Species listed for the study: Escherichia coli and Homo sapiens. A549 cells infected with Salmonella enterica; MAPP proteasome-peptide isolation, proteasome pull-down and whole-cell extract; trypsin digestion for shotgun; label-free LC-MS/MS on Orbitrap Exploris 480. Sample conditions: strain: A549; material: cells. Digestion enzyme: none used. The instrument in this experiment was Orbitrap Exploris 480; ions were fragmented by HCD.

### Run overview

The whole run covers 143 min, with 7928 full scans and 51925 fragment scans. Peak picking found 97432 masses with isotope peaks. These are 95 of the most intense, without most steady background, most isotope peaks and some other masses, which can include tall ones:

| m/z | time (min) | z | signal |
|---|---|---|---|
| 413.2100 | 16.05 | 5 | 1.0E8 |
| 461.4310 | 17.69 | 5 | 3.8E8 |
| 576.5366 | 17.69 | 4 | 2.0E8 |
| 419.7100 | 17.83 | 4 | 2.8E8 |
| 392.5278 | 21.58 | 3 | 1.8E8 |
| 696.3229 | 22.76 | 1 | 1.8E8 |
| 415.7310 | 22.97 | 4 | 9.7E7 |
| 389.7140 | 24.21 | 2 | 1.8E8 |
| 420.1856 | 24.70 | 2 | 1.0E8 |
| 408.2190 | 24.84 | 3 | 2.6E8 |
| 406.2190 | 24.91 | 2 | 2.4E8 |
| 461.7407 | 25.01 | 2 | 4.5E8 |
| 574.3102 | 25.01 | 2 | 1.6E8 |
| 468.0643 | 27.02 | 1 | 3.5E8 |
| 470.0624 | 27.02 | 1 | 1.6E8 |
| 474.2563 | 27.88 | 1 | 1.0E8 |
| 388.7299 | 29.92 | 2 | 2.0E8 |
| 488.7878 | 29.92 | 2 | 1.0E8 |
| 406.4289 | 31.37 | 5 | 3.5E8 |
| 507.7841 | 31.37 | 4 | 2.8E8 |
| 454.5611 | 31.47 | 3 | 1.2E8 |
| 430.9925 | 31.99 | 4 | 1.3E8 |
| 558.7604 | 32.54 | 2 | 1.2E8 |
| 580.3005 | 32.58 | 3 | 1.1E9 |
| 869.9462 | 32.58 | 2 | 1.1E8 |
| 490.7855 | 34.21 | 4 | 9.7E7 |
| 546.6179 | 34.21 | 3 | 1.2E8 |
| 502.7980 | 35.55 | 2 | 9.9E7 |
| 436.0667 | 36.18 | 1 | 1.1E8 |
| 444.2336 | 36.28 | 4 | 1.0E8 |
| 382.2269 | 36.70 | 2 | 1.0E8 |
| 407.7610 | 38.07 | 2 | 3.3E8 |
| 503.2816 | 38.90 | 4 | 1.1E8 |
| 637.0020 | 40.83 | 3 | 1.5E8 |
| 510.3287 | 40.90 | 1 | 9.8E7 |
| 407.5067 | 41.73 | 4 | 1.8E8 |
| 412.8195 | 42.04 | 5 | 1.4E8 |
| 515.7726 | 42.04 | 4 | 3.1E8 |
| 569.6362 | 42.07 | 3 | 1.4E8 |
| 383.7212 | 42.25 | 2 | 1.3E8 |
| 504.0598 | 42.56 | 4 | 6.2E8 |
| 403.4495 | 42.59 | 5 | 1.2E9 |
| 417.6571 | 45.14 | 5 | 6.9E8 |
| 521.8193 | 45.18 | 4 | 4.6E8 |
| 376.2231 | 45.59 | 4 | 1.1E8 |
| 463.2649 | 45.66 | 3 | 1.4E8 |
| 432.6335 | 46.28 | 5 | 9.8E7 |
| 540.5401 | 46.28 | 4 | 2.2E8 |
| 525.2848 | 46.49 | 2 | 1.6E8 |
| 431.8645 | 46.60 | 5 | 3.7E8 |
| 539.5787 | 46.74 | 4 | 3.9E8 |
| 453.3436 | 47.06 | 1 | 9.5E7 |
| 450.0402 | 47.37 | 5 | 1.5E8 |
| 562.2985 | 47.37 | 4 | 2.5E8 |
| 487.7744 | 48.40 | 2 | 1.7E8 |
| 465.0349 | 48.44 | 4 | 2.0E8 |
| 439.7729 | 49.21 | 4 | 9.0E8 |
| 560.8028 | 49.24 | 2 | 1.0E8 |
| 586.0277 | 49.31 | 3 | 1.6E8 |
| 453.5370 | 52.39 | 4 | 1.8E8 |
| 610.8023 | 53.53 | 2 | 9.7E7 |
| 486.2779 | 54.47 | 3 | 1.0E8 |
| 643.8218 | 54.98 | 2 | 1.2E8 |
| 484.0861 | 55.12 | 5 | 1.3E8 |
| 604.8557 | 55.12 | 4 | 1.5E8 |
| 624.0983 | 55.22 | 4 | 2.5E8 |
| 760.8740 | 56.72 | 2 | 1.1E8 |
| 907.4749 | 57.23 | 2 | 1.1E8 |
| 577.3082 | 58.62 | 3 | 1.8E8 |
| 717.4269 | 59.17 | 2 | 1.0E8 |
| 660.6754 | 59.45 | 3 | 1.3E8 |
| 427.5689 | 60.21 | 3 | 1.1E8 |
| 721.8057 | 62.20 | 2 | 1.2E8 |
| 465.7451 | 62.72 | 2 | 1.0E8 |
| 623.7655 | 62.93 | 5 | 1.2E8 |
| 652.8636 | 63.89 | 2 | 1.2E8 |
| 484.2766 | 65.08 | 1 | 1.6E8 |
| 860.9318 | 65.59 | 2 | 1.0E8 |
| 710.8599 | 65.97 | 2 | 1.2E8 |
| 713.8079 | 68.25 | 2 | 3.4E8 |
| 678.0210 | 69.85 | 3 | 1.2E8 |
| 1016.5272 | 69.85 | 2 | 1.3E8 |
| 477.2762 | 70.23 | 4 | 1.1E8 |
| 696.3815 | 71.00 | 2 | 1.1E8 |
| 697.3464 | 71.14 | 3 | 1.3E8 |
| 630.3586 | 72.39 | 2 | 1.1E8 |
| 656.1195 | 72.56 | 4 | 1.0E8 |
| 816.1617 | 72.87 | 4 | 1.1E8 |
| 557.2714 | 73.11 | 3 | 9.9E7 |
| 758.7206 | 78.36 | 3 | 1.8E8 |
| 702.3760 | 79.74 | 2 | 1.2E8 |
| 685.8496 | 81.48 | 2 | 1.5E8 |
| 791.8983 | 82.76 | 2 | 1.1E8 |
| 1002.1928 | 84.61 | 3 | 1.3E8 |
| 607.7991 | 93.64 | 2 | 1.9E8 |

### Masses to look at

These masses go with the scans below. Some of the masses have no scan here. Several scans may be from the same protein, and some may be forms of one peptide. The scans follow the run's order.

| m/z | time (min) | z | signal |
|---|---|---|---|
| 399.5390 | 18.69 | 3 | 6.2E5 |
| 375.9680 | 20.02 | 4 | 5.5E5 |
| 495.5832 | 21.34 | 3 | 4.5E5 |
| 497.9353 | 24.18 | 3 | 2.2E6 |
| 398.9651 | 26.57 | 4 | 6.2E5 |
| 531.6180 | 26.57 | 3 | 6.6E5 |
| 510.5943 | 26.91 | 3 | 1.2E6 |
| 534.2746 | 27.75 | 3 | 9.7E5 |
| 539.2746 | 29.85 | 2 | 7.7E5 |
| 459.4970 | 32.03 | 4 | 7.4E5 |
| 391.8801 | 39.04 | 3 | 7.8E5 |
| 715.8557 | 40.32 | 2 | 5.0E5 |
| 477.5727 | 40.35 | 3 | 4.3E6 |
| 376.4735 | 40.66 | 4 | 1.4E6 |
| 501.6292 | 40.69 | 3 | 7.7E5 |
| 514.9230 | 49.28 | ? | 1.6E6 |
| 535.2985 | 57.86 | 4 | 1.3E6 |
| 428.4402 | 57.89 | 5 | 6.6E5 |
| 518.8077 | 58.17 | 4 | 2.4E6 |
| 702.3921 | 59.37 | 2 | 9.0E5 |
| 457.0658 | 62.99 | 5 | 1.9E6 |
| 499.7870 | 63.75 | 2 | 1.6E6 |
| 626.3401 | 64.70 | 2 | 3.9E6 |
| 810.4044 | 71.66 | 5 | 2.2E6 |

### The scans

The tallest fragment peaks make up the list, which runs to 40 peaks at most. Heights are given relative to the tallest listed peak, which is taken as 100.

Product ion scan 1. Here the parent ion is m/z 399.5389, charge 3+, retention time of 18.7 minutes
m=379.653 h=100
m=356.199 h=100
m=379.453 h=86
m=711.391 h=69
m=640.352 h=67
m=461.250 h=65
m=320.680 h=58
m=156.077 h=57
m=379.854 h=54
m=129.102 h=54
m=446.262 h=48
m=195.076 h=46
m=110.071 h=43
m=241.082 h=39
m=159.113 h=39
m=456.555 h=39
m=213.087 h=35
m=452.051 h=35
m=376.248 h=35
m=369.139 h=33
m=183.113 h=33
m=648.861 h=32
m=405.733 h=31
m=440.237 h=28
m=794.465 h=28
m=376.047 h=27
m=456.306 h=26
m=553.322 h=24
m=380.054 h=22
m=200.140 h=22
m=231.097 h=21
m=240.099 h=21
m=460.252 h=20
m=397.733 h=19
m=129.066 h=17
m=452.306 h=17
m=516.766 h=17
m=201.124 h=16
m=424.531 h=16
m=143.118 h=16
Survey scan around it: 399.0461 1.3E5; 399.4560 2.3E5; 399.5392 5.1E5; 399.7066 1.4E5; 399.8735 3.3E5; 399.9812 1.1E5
Peak labels: 110.07 (imm H) | 156.08 (y1) | 183.11 (int(SI-H2O)) | 201.12 (int(SI)) | 231.10 (a2) | 241.08 (b2-H2O) | 320.68 (y5 2+) | 356.20 (y6 2+) | 369.14 (b3-H2O) | 405.73 (y7 2+) | 440.24 (y3) | 461.25 (y8-NH3 2+) | 553.32 (y4) | 640.35 (y5) | 711.39 (y6)
Match: EEQVASIRQH [0.99]
Source protein: COP9 signalosome complex subunit 4 (COPS4, Q9BT78)

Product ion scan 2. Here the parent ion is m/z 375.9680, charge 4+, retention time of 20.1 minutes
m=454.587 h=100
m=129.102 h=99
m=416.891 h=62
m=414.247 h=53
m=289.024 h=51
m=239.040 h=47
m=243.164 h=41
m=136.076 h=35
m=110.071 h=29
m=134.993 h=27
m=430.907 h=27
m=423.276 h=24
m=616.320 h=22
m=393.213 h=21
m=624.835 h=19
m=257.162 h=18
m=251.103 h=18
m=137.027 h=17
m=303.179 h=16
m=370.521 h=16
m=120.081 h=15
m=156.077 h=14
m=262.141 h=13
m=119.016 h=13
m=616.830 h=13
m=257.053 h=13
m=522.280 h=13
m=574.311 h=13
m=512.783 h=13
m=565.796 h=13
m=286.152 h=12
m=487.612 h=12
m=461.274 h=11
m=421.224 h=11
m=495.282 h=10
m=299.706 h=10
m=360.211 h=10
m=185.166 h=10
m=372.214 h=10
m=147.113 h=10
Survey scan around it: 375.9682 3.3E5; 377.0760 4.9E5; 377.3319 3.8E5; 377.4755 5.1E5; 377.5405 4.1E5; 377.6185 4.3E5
Peak labels: 262.14 (y2) | 393.21 (b7 2+) | 461.27 (y4)
Match: SDKINRALAAAKKD [0.60]
Source protein: Programmed cell death 6-interacting protein (PDCD6IP, Q8WUM4), if the peptide is right

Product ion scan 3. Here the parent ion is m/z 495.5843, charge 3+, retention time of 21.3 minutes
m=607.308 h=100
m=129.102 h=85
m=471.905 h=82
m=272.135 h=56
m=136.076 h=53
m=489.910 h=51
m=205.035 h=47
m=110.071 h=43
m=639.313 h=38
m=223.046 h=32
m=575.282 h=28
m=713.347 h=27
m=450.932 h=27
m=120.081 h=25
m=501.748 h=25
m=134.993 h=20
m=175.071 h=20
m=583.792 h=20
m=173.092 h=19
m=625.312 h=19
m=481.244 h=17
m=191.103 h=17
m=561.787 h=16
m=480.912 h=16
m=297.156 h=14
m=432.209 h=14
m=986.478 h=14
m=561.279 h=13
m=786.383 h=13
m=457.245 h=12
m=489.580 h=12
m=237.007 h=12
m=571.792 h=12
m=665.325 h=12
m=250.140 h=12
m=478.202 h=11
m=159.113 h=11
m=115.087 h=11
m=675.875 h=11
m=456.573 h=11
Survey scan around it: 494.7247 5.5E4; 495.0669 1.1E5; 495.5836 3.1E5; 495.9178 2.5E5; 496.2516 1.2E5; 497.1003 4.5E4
Peak labels: none made
Match: none found

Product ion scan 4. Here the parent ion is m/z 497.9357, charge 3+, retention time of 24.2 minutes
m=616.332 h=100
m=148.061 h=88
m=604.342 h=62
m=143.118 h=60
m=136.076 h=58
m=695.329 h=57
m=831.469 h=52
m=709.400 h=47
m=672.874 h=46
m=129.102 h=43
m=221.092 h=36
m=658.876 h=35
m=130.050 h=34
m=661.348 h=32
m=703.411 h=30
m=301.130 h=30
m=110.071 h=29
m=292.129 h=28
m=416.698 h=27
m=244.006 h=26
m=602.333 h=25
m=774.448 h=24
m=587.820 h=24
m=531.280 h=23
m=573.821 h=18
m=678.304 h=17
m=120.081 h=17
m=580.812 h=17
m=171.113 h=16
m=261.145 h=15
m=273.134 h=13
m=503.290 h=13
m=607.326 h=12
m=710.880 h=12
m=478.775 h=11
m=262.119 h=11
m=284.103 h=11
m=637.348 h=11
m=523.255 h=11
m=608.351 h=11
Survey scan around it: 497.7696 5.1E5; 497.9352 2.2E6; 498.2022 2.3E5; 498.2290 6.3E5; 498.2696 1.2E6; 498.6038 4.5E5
Peak labels: 110.07 (imm H) | 130.05 (y1-H2O) | 143.12 (a2) | 148.06 (y1) | 171.11 (b2) | 261.15 (y2) | 478.78 (b9-H2O 2+) | 580.81 (b11 2+) | 607.33 (b12-H2O 2+) | 616.33 (b12 2+) | 661.35 (y12 2+) | 672.87 (b13 2+) | 709.40 (b7) | 710.88 (y13 2+)
Match: AVGRPLDKHEGALE [0.90]
Source protein: Programmed cell death 6-interacting protein (PDCD6IP, Q8WUM4)

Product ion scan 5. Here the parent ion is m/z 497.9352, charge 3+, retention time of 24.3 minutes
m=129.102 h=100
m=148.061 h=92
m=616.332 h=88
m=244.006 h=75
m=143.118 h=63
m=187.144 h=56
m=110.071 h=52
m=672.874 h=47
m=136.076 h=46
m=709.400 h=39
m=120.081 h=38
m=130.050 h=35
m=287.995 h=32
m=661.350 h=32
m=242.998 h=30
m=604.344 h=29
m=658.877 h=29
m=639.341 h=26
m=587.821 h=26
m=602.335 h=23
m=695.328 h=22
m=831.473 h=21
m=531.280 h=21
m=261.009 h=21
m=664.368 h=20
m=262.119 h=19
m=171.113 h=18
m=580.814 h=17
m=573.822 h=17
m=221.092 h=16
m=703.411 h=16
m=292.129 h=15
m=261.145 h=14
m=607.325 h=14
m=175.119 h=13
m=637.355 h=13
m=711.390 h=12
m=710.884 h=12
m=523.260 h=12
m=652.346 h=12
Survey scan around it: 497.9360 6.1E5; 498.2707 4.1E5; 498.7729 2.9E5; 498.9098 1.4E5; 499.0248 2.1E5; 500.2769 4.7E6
The same precursor as scan 4 and at about the same time. The peaks in common include scan 4's b7, b11 2+, b12 2+, b13 2+, y1, y2, y12 2+ and y13 2+.
Peak labels: 110.07 (imm H) | 130.05 (y1-H2O) | 143.12 (a2) | 148.06 (y1) | 171.11 (b2) | 261.15 (y2) | 580.81 (b11 2+) | 607.33 (b12-H2O 2+) | 616.33 (b12 2+) | 652.35 (y12-H2O 2+) | 661.35 (y12 2+) | 672.87 (b13 2+) | 709.40 (b7) | 710.88 (y13 2+) | 711.39 (y13 2+ 13C)
Match: AVGRPLDKHEGALE [0.90]
Source protein: Programmed cell death 6-interacting protein (PDCD6IP, Q8WUM4)

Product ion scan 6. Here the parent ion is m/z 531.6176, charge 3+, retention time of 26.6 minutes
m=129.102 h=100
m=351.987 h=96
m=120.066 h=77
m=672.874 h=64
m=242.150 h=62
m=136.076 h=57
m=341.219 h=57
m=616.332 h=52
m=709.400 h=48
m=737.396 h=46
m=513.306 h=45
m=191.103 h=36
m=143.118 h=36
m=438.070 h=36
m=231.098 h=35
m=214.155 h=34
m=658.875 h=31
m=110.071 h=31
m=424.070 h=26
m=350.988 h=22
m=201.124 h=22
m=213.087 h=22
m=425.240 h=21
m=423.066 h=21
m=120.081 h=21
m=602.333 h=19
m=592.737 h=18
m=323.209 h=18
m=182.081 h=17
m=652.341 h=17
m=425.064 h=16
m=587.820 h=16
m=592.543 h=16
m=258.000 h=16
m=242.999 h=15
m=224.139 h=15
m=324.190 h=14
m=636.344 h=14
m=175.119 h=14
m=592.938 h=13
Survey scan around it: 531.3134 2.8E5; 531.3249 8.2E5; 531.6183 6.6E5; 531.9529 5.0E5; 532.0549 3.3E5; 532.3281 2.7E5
Relative to scan 4, this peptide measures about 101.05 Da heavier. Recurring here: that scan's b7, b12 2+ and b13 2+.
Peak labels: 110.07 (imm H) | 120.07 (y1) | 143.12 (a2) | 231.10 (y2-H2O) | 242.15 (int(GAL)) | 616.33 (b12 2+) | 672.87 (b13 2+) | 709.40 (b7) | 737.40 (b14 2+)
Match: AVGRPLDKHEGALET [0.90]
Source protein: Programmed cell death 6-interacting protein (PDCD6IP, Q8WUM4)

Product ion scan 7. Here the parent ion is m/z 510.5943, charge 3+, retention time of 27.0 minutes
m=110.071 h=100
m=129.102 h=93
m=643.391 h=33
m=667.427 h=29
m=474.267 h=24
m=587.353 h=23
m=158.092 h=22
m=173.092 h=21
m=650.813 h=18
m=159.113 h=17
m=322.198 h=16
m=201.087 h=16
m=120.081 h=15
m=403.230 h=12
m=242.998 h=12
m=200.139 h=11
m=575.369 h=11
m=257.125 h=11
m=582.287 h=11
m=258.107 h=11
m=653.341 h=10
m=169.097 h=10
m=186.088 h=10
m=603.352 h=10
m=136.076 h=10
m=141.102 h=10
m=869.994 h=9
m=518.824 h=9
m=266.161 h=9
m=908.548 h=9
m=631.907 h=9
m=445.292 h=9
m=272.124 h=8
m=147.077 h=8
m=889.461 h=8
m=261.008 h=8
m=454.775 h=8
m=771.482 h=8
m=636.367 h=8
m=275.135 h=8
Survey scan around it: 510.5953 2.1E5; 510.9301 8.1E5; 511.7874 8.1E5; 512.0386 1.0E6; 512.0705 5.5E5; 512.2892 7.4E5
Peak labels: 110.07 (imm H) | 136.08 (imm Y) | 147.08 (y1) | 158.09 (a2) | 186.09 (b2) | 257.13 (y2-H2O) | 258.11 (y2-NH3) | 275.14 (y2) | 403.23 (y3) | 474.27 (y4) | 587.35 (y5)
Match: NAEYHQSILAKQQ [0.99]
Source protein: Programmed cell death 6-interacting protein (PDCD6IP, Q8WUM4)

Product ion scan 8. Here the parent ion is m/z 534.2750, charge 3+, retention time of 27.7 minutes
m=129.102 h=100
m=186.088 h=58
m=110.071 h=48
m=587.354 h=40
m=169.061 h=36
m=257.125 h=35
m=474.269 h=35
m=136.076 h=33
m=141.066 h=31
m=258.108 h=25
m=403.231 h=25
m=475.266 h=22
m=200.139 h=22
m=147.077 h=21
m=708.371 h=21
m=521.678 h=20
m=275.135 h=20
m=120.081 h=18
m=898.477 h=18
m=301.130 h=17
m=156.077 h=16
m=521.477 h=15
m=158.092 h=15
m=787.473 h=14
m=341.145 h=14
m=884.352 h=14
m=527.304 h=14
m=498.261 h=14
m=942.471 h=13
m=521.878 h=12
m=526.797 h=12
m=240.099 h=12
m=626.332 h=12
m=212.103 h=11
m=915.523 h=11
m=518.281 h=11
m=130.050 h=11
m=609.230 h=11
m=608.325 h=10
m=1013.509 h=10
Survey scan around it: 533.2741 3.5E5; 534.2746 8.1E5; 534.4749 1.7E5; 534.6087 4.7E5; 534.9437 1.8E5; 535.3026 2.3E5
Against scan 7, this peptide measures about 71.04 Da heavier. Shared peaks include that scan's y1, y2, y3, y4 and y5. Shifted by that mass: that scan's b2 to 257.13 (b3 here).
Peak labels: 110.07 (imm H) | 130.05 (y1-NH3) | 136.08 (imm Y) | 147.08 (y1) | 158.09 (a2) | 169.06 (b2-NH3) | 186.09 (b2) | 200.14 (int(AK)) | 240.10 (b3-NH3) | 257.13 (b3) | 258.11 (y2-NH3) | 275.14 (y2) | 301.13 (int(YH)) | 403.23 (y3) | 474.27 (y4) | 518.28 (y9-NH3 2+) | 526.80 (y9 2+) | 587.35 (y5) | 608.33 (y10 2+) | 708.37 (y12 2+) | 787.47 (y7) | 884.35 (b8-NH3) | 915.52 (y8)
Match: ANAEYHQSILAKQQ [0.99]
Source protein: Programmed cell death 6-interacting protein (PDCD6IP, Q8WUM4)

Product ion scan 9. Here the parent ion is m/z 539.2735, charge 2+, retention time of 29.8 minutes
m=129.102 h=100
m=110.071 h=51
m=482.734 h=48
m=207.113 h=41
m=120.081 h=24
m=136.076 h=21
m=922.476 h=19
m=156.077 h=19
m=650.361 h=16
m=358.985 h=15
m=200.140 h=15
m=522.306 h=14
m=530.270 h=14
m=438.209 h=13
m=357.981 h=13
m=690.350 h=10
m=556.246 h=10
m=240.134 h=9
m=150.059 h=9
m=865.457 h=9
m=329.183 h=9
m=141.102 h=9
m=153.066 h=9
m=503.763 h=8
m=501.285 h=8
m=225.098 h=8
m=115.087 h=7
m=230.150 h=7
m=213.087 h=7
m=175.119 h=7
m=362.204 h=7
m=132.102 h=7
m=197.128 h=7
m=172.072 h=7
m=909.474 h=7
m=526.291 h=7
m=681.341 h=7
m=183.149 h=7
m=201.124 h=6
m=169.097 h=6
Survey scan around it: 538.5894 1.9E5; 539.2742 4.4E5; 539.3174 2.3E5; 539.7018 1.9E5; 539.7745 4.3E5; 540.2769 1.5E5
Peak labels: none made
Match: not identified

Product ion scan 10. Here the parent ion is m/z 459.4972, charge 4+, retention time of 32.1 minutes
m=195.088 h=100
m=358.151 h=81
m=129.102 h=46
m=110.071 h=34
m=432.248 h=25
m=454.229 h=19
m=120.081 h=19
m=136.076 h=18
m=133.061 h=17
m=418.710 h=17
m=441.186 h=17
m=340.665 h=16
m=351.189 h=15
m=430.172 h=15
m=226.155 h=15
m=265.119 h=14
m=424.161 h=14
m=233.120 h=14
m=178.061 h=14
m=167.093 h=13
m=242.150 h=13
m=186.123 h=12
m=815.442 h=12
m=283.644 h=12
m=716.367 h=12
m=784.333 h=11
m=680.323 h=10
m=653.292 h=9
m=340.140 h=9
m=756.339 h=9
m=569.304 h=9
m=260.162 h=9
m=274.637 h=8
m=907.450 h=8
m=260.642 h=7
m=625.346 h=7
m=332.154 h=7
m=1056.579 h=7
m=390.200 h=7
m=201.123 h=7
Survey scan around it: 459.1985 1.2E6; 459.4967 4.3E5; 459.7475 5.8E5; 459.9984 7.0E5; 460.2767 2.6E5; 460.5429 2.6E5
Peak labels: 110.07 (imm H) | 120.08 (imm F) | 167.09 (b3-H2O 2+) | 233.12 (b4 2+) | 242.15 (int(GAI)) | 274.64 (b5-H2O 2+) | 283.64 (b5 2+) | 332.15 (b6-NH3 2+) | 340.67 (b6 2+) | 351.19 (b3) | 390.20 (b7 2+) | 418.71 (b8 2+) | 432.25 (y4) | 454.23 (b9 2+) | 569.30 (y5) | 680.32 (b6) | 716.37 (y6) | 815.44 (y7) | 907.45 (b9) | 1056.58 (y10)
Match: RGHNTNVGAIVFHPKST [0.99]
Source protein: U4/U6 small nuclear ribonucleoprotein Prp4 (PRPF4, O43172)

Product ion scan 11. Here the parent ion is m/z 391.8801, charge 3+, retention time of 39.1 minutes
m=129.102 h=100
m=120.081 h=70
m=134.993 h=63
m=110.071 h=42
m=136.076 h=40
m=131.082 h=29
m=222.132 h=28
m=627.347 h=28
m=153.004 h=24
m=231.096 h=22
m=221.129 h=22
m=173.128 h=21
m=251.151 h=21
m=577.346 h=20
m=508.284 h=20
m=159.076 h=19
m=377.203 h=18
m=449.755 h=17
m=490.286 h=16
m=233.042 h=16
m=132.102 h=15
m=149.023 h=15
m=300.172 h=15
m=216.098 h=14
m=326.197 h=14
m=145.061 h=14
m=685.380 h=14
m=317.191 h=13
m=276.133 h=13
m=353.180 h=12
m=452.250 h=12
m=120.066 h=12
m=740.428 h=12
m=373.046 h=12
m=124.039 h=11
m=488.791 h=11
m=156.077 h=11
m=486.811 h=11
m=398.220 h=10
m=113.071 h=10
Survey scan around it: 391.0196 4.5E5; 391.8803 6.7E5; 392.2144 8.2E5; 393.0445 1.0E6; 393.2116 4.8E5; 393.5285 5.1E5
Peak labels: 110.07 (imm H) | 120.07 (y1) | 120.08 (imm F) | 131.08 (a2) | 159.08 (b2) | 216.10 (b3) | 231.10 (y2-H2O) | 276.13 (int(GAF)) | 377.20 (y3) | 398.22 (int(FLH)) | 490.29 (y4) | 508.28 (y9 2+) | 627.35 (y5) | 740.43 (y6)
Match: ASGAFLHIKET [0.99]
Source protein: Programmed cell death 6-interacting protein (PDCD6IP, Q8WUM4)

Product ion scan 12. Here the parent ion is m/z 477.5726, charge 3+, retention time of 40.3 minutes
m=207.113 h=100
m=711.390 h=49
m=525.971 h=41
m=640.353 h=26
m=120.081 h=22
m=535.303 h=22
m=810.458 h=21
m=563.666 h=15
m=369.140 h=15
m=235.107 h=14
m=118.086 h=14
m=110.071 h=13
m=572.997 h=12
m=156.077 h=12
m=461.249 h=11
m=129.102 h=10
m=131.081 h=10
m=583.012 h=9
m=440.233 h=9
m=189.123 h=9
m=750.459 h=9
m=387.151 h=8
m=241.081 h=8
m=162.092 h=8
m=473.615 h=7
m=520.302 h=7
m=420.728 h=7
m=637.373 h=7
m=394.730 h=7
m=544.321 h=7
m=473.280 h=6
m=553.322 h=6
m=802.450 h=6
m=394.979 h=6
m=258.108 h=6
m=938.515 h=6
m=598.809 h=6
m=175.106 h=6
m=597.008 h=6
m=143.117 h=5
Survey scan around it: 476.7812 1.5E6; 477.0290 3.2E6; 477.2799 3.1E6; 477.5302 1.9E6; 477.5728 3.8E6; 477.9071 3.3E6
Against scan 1, the neutral mass is about 234.10 Da heavier. Recurring here: that scan's y1, y3, y4, y5 and y6.
Peak labels: 110.07 (imm H) | 120.08 (imm F) | 156.08 (y1) | 207.11 (a2) | 235.11 (b2) | 258.11 (int(EQ)) | 369.14 (int(EEQ-H2O)) | 387.15 (int(EEQ)) | 440.23 (y3) | 461.25 (y8-NH3 2+) | 553.32 (y4) | 598.81 (y10 2+) | 640.35 (y5) | 711.39 (y6) | 810.46 (y7) | 938.52 (y8)
Match: SFEEQVASIRQH [0.99]
Source protein: COP9 signalosome complex subunit 4 (COPS4, Q9BT78)

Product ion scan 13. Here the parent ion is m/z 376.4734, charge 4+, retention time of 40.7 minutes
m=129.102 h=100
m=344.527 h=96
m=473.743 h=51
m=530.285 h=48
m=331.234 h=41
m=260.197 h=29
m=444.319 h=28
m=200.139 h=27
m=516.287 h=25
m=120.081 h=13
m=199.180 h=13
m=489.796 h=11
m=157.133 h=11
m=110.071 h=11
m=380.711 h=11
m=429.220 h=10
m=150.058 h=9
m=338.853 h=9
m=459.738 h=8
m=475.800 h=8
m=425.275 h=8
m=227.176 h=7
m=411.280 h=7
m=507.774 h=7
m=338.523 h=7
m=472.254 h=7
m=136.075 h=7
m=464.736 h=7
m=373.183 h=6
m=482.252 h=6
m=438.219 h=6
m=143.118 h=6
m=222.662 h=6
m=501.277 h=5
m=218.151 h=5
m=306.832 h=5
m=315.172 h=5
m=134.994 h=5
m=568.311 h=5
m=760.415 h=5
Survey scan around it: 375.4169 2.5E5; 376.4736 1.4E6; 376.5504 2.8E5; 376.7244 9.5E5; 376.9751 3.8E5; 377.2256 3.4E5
Peak labels: 222.66 (y4 2+) | 260.20 (y2) | 331.23 (y3) | 373.18 (b3) | 380.71 (b6 2+) | 429.22 (b7-H2O 2+) | 438.22 (b7 2+) | 444.32 (y4) | 464.74 (b8-H2O 2+) | 473.74 (b8 2+) | 501.28 (b4) | 530.29 (b9 2+) | 760.42 (b6)
Match: TRDKMKDAIIAKL [0.99]
Source protein: Programmed cell death 6-interacting protein (PDCD6IP, Q8WUM4)

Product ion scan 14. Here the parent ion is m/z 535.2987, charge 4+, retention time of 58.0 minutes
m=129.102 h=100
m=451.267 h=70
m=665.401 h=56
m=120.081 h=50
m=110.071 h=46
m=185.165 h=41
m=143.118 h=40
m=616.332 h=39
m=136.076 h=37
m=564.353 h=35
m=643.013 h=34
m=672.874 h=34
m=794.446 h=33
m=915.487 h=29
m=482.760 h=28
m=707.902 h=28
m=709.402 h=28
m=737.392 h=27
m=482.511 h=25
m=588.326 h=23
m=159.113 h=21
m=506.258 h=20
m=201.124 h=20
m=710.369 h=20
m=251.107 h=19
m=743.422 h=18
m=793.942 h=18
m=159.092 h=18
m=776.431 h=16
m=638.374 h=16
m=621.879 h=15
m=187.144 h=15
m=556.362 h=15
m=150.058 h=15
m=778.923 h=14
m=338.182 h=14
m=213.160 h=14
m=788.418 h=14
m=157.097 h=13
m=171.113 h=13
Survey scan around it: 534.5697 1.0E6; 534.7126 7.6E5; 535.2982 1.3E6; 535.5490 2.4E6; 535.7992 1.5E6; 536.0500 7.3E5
Compared with scan 6, the neutral mass is about 545.33 Da heavier. Shared peaks include that scan's b7, b12 2+, b13 2+ and b14 2+. Moved by the same mass: that scan's y1 to 665.40 (y5 here).
Peak labels: 110.07 (imm H) | 129.10 (int(VG-CO)) | 136.08 (imm Y) | 143.12 (a2) | 157.10 (int(VG)) | 171.11 (b2) | 338.18 (y2) | 451.27 (y3) | 564.35 (y4) | 616.33 (b12 2+) | 665.40 (y5) | 672.87 (b13 2+) | 709.40 (b7) | 737.39 (b14 2+) | 776.43 (y6-H2O) | 794.45 (y6)
Match: AVGRPLDKHEGALETLLRY [0.90]
Source protein: Programmed cell death 6-interacting protein (PDCD6IP, Q8WUM4)

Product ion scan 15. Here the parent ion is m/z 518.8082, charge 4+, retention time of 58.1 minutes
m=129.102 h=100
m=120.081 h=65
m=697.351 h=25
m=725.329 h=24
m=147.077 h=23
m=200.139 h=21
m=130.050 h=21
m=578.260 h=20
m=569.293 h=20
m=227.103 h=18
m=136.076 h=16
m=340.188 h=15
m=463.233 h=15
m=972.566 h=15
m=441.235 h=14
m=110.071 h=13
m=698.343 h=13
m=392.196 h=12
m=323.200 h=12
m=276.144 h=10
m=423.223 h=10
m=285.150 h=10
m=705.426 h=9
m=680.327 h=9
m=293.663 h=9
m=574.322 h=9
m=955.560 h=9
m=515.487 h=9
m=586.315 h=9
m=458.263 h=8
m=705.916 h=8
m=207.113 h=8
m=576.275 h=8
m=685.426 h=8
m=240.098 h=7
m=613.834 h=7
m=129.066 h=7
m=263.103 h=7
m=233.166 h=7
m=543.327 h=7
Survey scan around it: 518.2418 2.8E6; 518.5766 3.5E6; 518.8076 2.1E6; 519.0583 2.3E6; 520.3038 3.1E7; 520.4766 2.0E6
Peak labels: 120.08 (imm F) | 129.07 (y1-H2O) | 129.10 (b2 2+) | 130.05 (y1-NH3) | 147.08 (y1) | 200.14 (int(AK)) | 543.33 (y14 3+) | 574.32 (b5) | 705.43 (b13 2+) | 955.56 (y8-NH3) | 972.57 (y17 2+)
Match: KKTSEVDLAKPLVKFIQQ [0.90]
Source protein: Programmed cell death 6-interacting protein (PDCD6IP, Q8WUM4)
Probable second peptide in the scan: PELTQQMFDAKNM (3+, m/z 518.24): 227.10 (b2) | 340.19 (b3) | 392.20 (y3) | 441.24 (b4) | 463.23 (y4) | 569.29 (b5) | 578.26 (y5) | 697.35 (b6) | 725.33 (y6)

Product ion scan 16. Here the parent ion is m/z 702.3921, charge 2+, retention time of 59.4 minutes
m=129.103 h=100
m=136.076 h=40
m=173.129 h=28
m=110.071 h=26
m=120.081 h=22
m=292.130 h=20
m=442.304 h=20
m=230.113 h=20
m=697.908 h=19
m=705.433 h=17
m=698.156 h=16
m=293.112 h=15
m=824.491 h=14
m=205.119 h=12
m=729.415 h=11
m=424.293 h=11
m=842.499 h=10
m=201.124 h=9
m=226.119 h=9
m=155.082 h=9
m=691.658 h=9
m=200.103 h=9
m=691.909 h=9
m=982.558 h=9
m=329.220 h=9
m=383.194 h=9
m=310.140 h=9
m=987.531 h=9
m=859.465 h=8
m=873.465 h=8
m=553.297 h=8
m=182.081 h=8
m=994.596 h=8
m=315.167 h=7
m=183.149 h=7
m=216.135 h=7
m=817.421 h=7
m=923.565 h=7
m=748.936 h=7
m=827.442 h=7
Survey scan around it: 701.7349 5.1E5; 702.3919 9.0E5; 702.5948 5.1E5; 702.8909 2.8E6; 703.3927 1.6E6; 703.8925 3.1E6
Peak labels: 205.12 (y2) | 315.17 (y3-H2O) | 729.42 (b7) | 824.49 (b8-H2O) | 842.50 (b8) | 982.56 (b10-H2O)
Match: SGTIKEILGTAQSV [0.60]
Source protein: Large ribosomal subunit protein uL11 (RPL12, P30050), if the peptide is right

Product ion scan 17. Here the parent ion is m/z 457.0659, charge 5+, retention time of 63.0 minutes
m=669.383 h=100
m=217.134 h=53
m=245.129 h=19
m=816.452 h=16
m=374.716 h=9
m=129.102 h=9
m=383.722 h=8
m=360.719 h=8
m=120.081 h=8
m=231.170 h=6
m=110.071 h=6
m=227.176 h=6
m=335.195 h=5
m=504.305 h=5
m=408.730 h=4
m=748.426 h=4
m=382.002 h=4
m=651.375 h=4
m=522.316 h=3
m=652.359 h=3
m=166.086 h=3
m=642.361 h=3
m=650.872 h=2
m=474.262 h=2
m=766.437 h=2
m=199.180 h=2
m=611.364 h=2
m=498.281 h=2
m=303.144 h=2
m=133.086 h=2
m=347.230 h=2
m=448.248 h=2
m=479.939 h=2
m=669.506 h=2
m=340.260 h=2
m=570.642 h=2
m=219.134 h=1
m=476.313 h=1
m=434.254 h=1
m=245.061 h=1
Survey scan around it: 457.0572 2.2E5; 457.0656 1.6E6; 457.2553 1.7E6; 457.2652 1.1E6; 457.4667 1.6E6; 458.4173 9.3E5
Peak labels: none made
Match: no confident match

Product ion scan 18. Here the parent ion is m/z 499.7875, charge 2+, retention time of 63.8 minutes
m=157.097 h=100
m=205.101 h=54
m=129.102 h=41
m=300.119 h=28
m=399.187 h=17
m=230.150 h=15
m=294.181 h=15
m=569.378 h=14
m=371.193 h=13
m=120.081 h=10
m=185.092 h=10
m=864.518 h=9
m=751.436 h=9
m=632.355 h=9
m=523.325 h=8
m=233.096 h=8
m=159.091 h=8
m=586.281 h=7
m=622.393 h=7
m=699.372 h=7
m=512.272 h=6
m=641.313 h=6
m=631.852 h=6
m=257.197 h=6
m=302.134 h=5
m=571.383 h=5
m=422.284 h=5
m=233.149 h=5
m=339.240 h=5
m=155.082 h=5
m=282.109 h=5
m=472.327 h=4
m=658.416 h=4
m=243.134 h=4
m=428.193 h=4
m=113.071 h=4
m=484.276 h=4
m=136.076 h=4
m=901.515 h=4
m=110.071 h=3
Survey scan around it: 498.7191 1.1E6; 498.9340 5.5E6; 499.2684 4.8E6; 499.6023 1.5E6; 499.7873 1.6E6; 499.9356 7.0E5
Peak labels: 155.08 (b2) | 159.09 (imm W) | 233.15 (y2) | 428.19 (b4) | 571.38 (y5) | 658.42 (y6) | 901.52 (y8)
Match: PGWSPLKTL [0.90]
Source protein: U4/U6 small nuclear ribonucleoprotein Prp4 (PRPF4, O43172)
Probable second peptide in the scan: TMPSDVLEVTKKF (3+, m/z 498.93): 233.10 (b2) | 294.18 (y2) | 523.33 (y4) | 622.39 (y5) | 751.44 (y6) | 864.52 (y7)

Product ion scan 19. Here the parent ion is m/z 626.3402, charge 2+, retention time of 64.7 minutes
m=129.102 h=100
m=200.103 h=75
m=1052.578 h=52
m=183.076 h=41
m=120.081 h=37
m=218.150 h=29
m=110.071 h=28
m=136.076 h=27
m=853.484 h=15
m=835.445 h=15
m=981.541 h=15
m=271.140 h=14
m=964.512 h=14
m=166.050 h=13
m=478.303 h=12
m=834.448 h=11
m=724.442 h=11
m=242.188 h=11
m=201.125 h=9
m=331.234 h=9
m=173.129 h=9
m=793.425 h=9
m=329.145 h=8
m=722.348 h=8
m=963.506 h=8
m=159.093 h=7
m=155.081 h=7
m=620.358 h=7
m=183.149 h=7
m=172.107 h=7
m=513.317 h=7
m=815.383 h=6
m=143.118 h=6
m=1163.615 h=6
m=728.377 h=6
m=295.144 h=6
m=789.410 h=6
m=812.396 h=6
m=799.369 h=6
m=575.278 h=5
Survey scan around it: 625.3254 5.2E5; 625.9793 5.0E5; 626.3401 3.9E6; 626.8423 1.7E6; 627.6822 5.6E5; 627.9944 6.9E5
Peak labels: 120.08 (imm F) | 172.11 (a2) | 183.08 (b2-NH3) | 200.10 (b2) | 201.13 (y2-NH3) | 218.15 (y2) | 242.19 (int(LK)) | 271.14 (b3) | 295.14 (int(FF)) | 329.15 (int(AQE)) | 331.23 (y3) | 478.30 (y4) | 724.44 (y6) | 853.48 (y7) | 964.51 (y8-NH3) | 981.54 (y8) | 1052.58 (y9) | 1163.62 (y10-NH3)
Match: AQAQEVFFLKA [0.99]
Source protein: Programmed cell death 6-interacting protein (PDCD6IP, Q8WUM4)

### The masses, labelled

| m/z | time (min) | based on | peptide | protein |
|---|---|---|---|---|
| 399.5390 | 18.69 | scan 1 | EEQVASIRQH | COPS4 |
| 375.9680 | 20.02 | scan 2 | SDKINRALAAAKKD (uncertain) | PDCD6IP, if the peptide is right |
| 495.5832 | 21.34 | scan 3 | unassigned | - |
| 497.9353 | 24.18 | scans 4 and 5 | AVGRPLDKHEGALE | PDCD6IP |
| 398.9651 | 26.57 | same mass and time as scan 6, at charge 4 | AVGRPLDKHEGALET | PDCD6IP |
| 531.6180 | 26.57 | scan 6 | AVGRPLDKHEGALET | PDCD6IP |
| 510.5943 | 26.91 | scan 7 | NAEYHQSILAKQQ | PDCD6IP |
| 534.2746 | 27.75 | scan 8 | ANAEYHQSILAKQQ | PDCD6IP |
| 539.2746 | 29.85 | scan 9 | unassigned | - |
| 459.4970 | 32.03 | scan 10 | RGHNTNVGAIVFHPKST | PRPF4 |
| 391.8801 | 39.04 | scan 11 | ASGAFLHIKET | PDCD6IP |
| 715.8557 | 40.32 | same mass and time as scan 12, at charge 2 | SFEEQVASIRQH | COPS4 |
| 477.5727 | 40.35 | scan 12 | SFEEQVASIRQH | COPS4 |
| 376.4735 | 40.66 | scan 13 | TRDKMKDAIIAKL | PDCD6IP |
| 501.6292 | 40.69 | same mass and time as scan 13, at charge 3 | TRDKMKDAIIAKL | PDCD6IP |
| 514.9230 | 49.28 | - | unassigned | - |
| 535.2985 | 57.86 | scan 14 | AVGRPLDKHEGALETLLRY | PDCD6IP |
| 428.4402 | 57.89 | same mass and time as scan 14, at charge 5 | AVGRPLDKHEGALETLLRY | PDCD6IP |
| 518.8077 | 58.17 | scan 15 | KKTSEVDLAKPLVKFIQQ | PDCD6IP |
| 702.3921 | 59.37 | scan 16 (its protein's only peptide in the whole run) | SGTIKEILGTAQSV (uncertain) | RPL12, if the peptide is right (rests on one peptide) |
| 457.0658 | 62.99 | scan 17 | unassigned | - |
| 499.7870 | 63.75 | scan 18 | PGWSPLKTL | PRPF4 |
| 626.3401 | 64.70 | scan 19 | AQAQEVFFLKA | PDCD6IP |
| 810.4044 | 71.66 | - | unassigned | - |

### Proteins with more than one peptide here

- Scans 1 and 12: 2 peptides of COP9 signalosome complex subunit 4 (COPS4, Q9BT78). These scans cover residues 98-109 of its 406 residues.
- Scans 4, 5, 6, 7, 8, 11, 13, 14, 15 and 19: 9 peptides of Programmed cell death 6-interacting protein (PDCD6IP, Q8WUM4). These scans cover residues 10-27, 53-71, 156-166, 193-216 and 254-267 of its 868 residues. Scan 2 may belong here too.
- Scans 10 and 18: 2 peptides of U4/U6 small nuclear ribonucleoprotein Prp4 (PRPF4, O43172). These scans cover residues 270-286 and 480-488 of its 522 residues.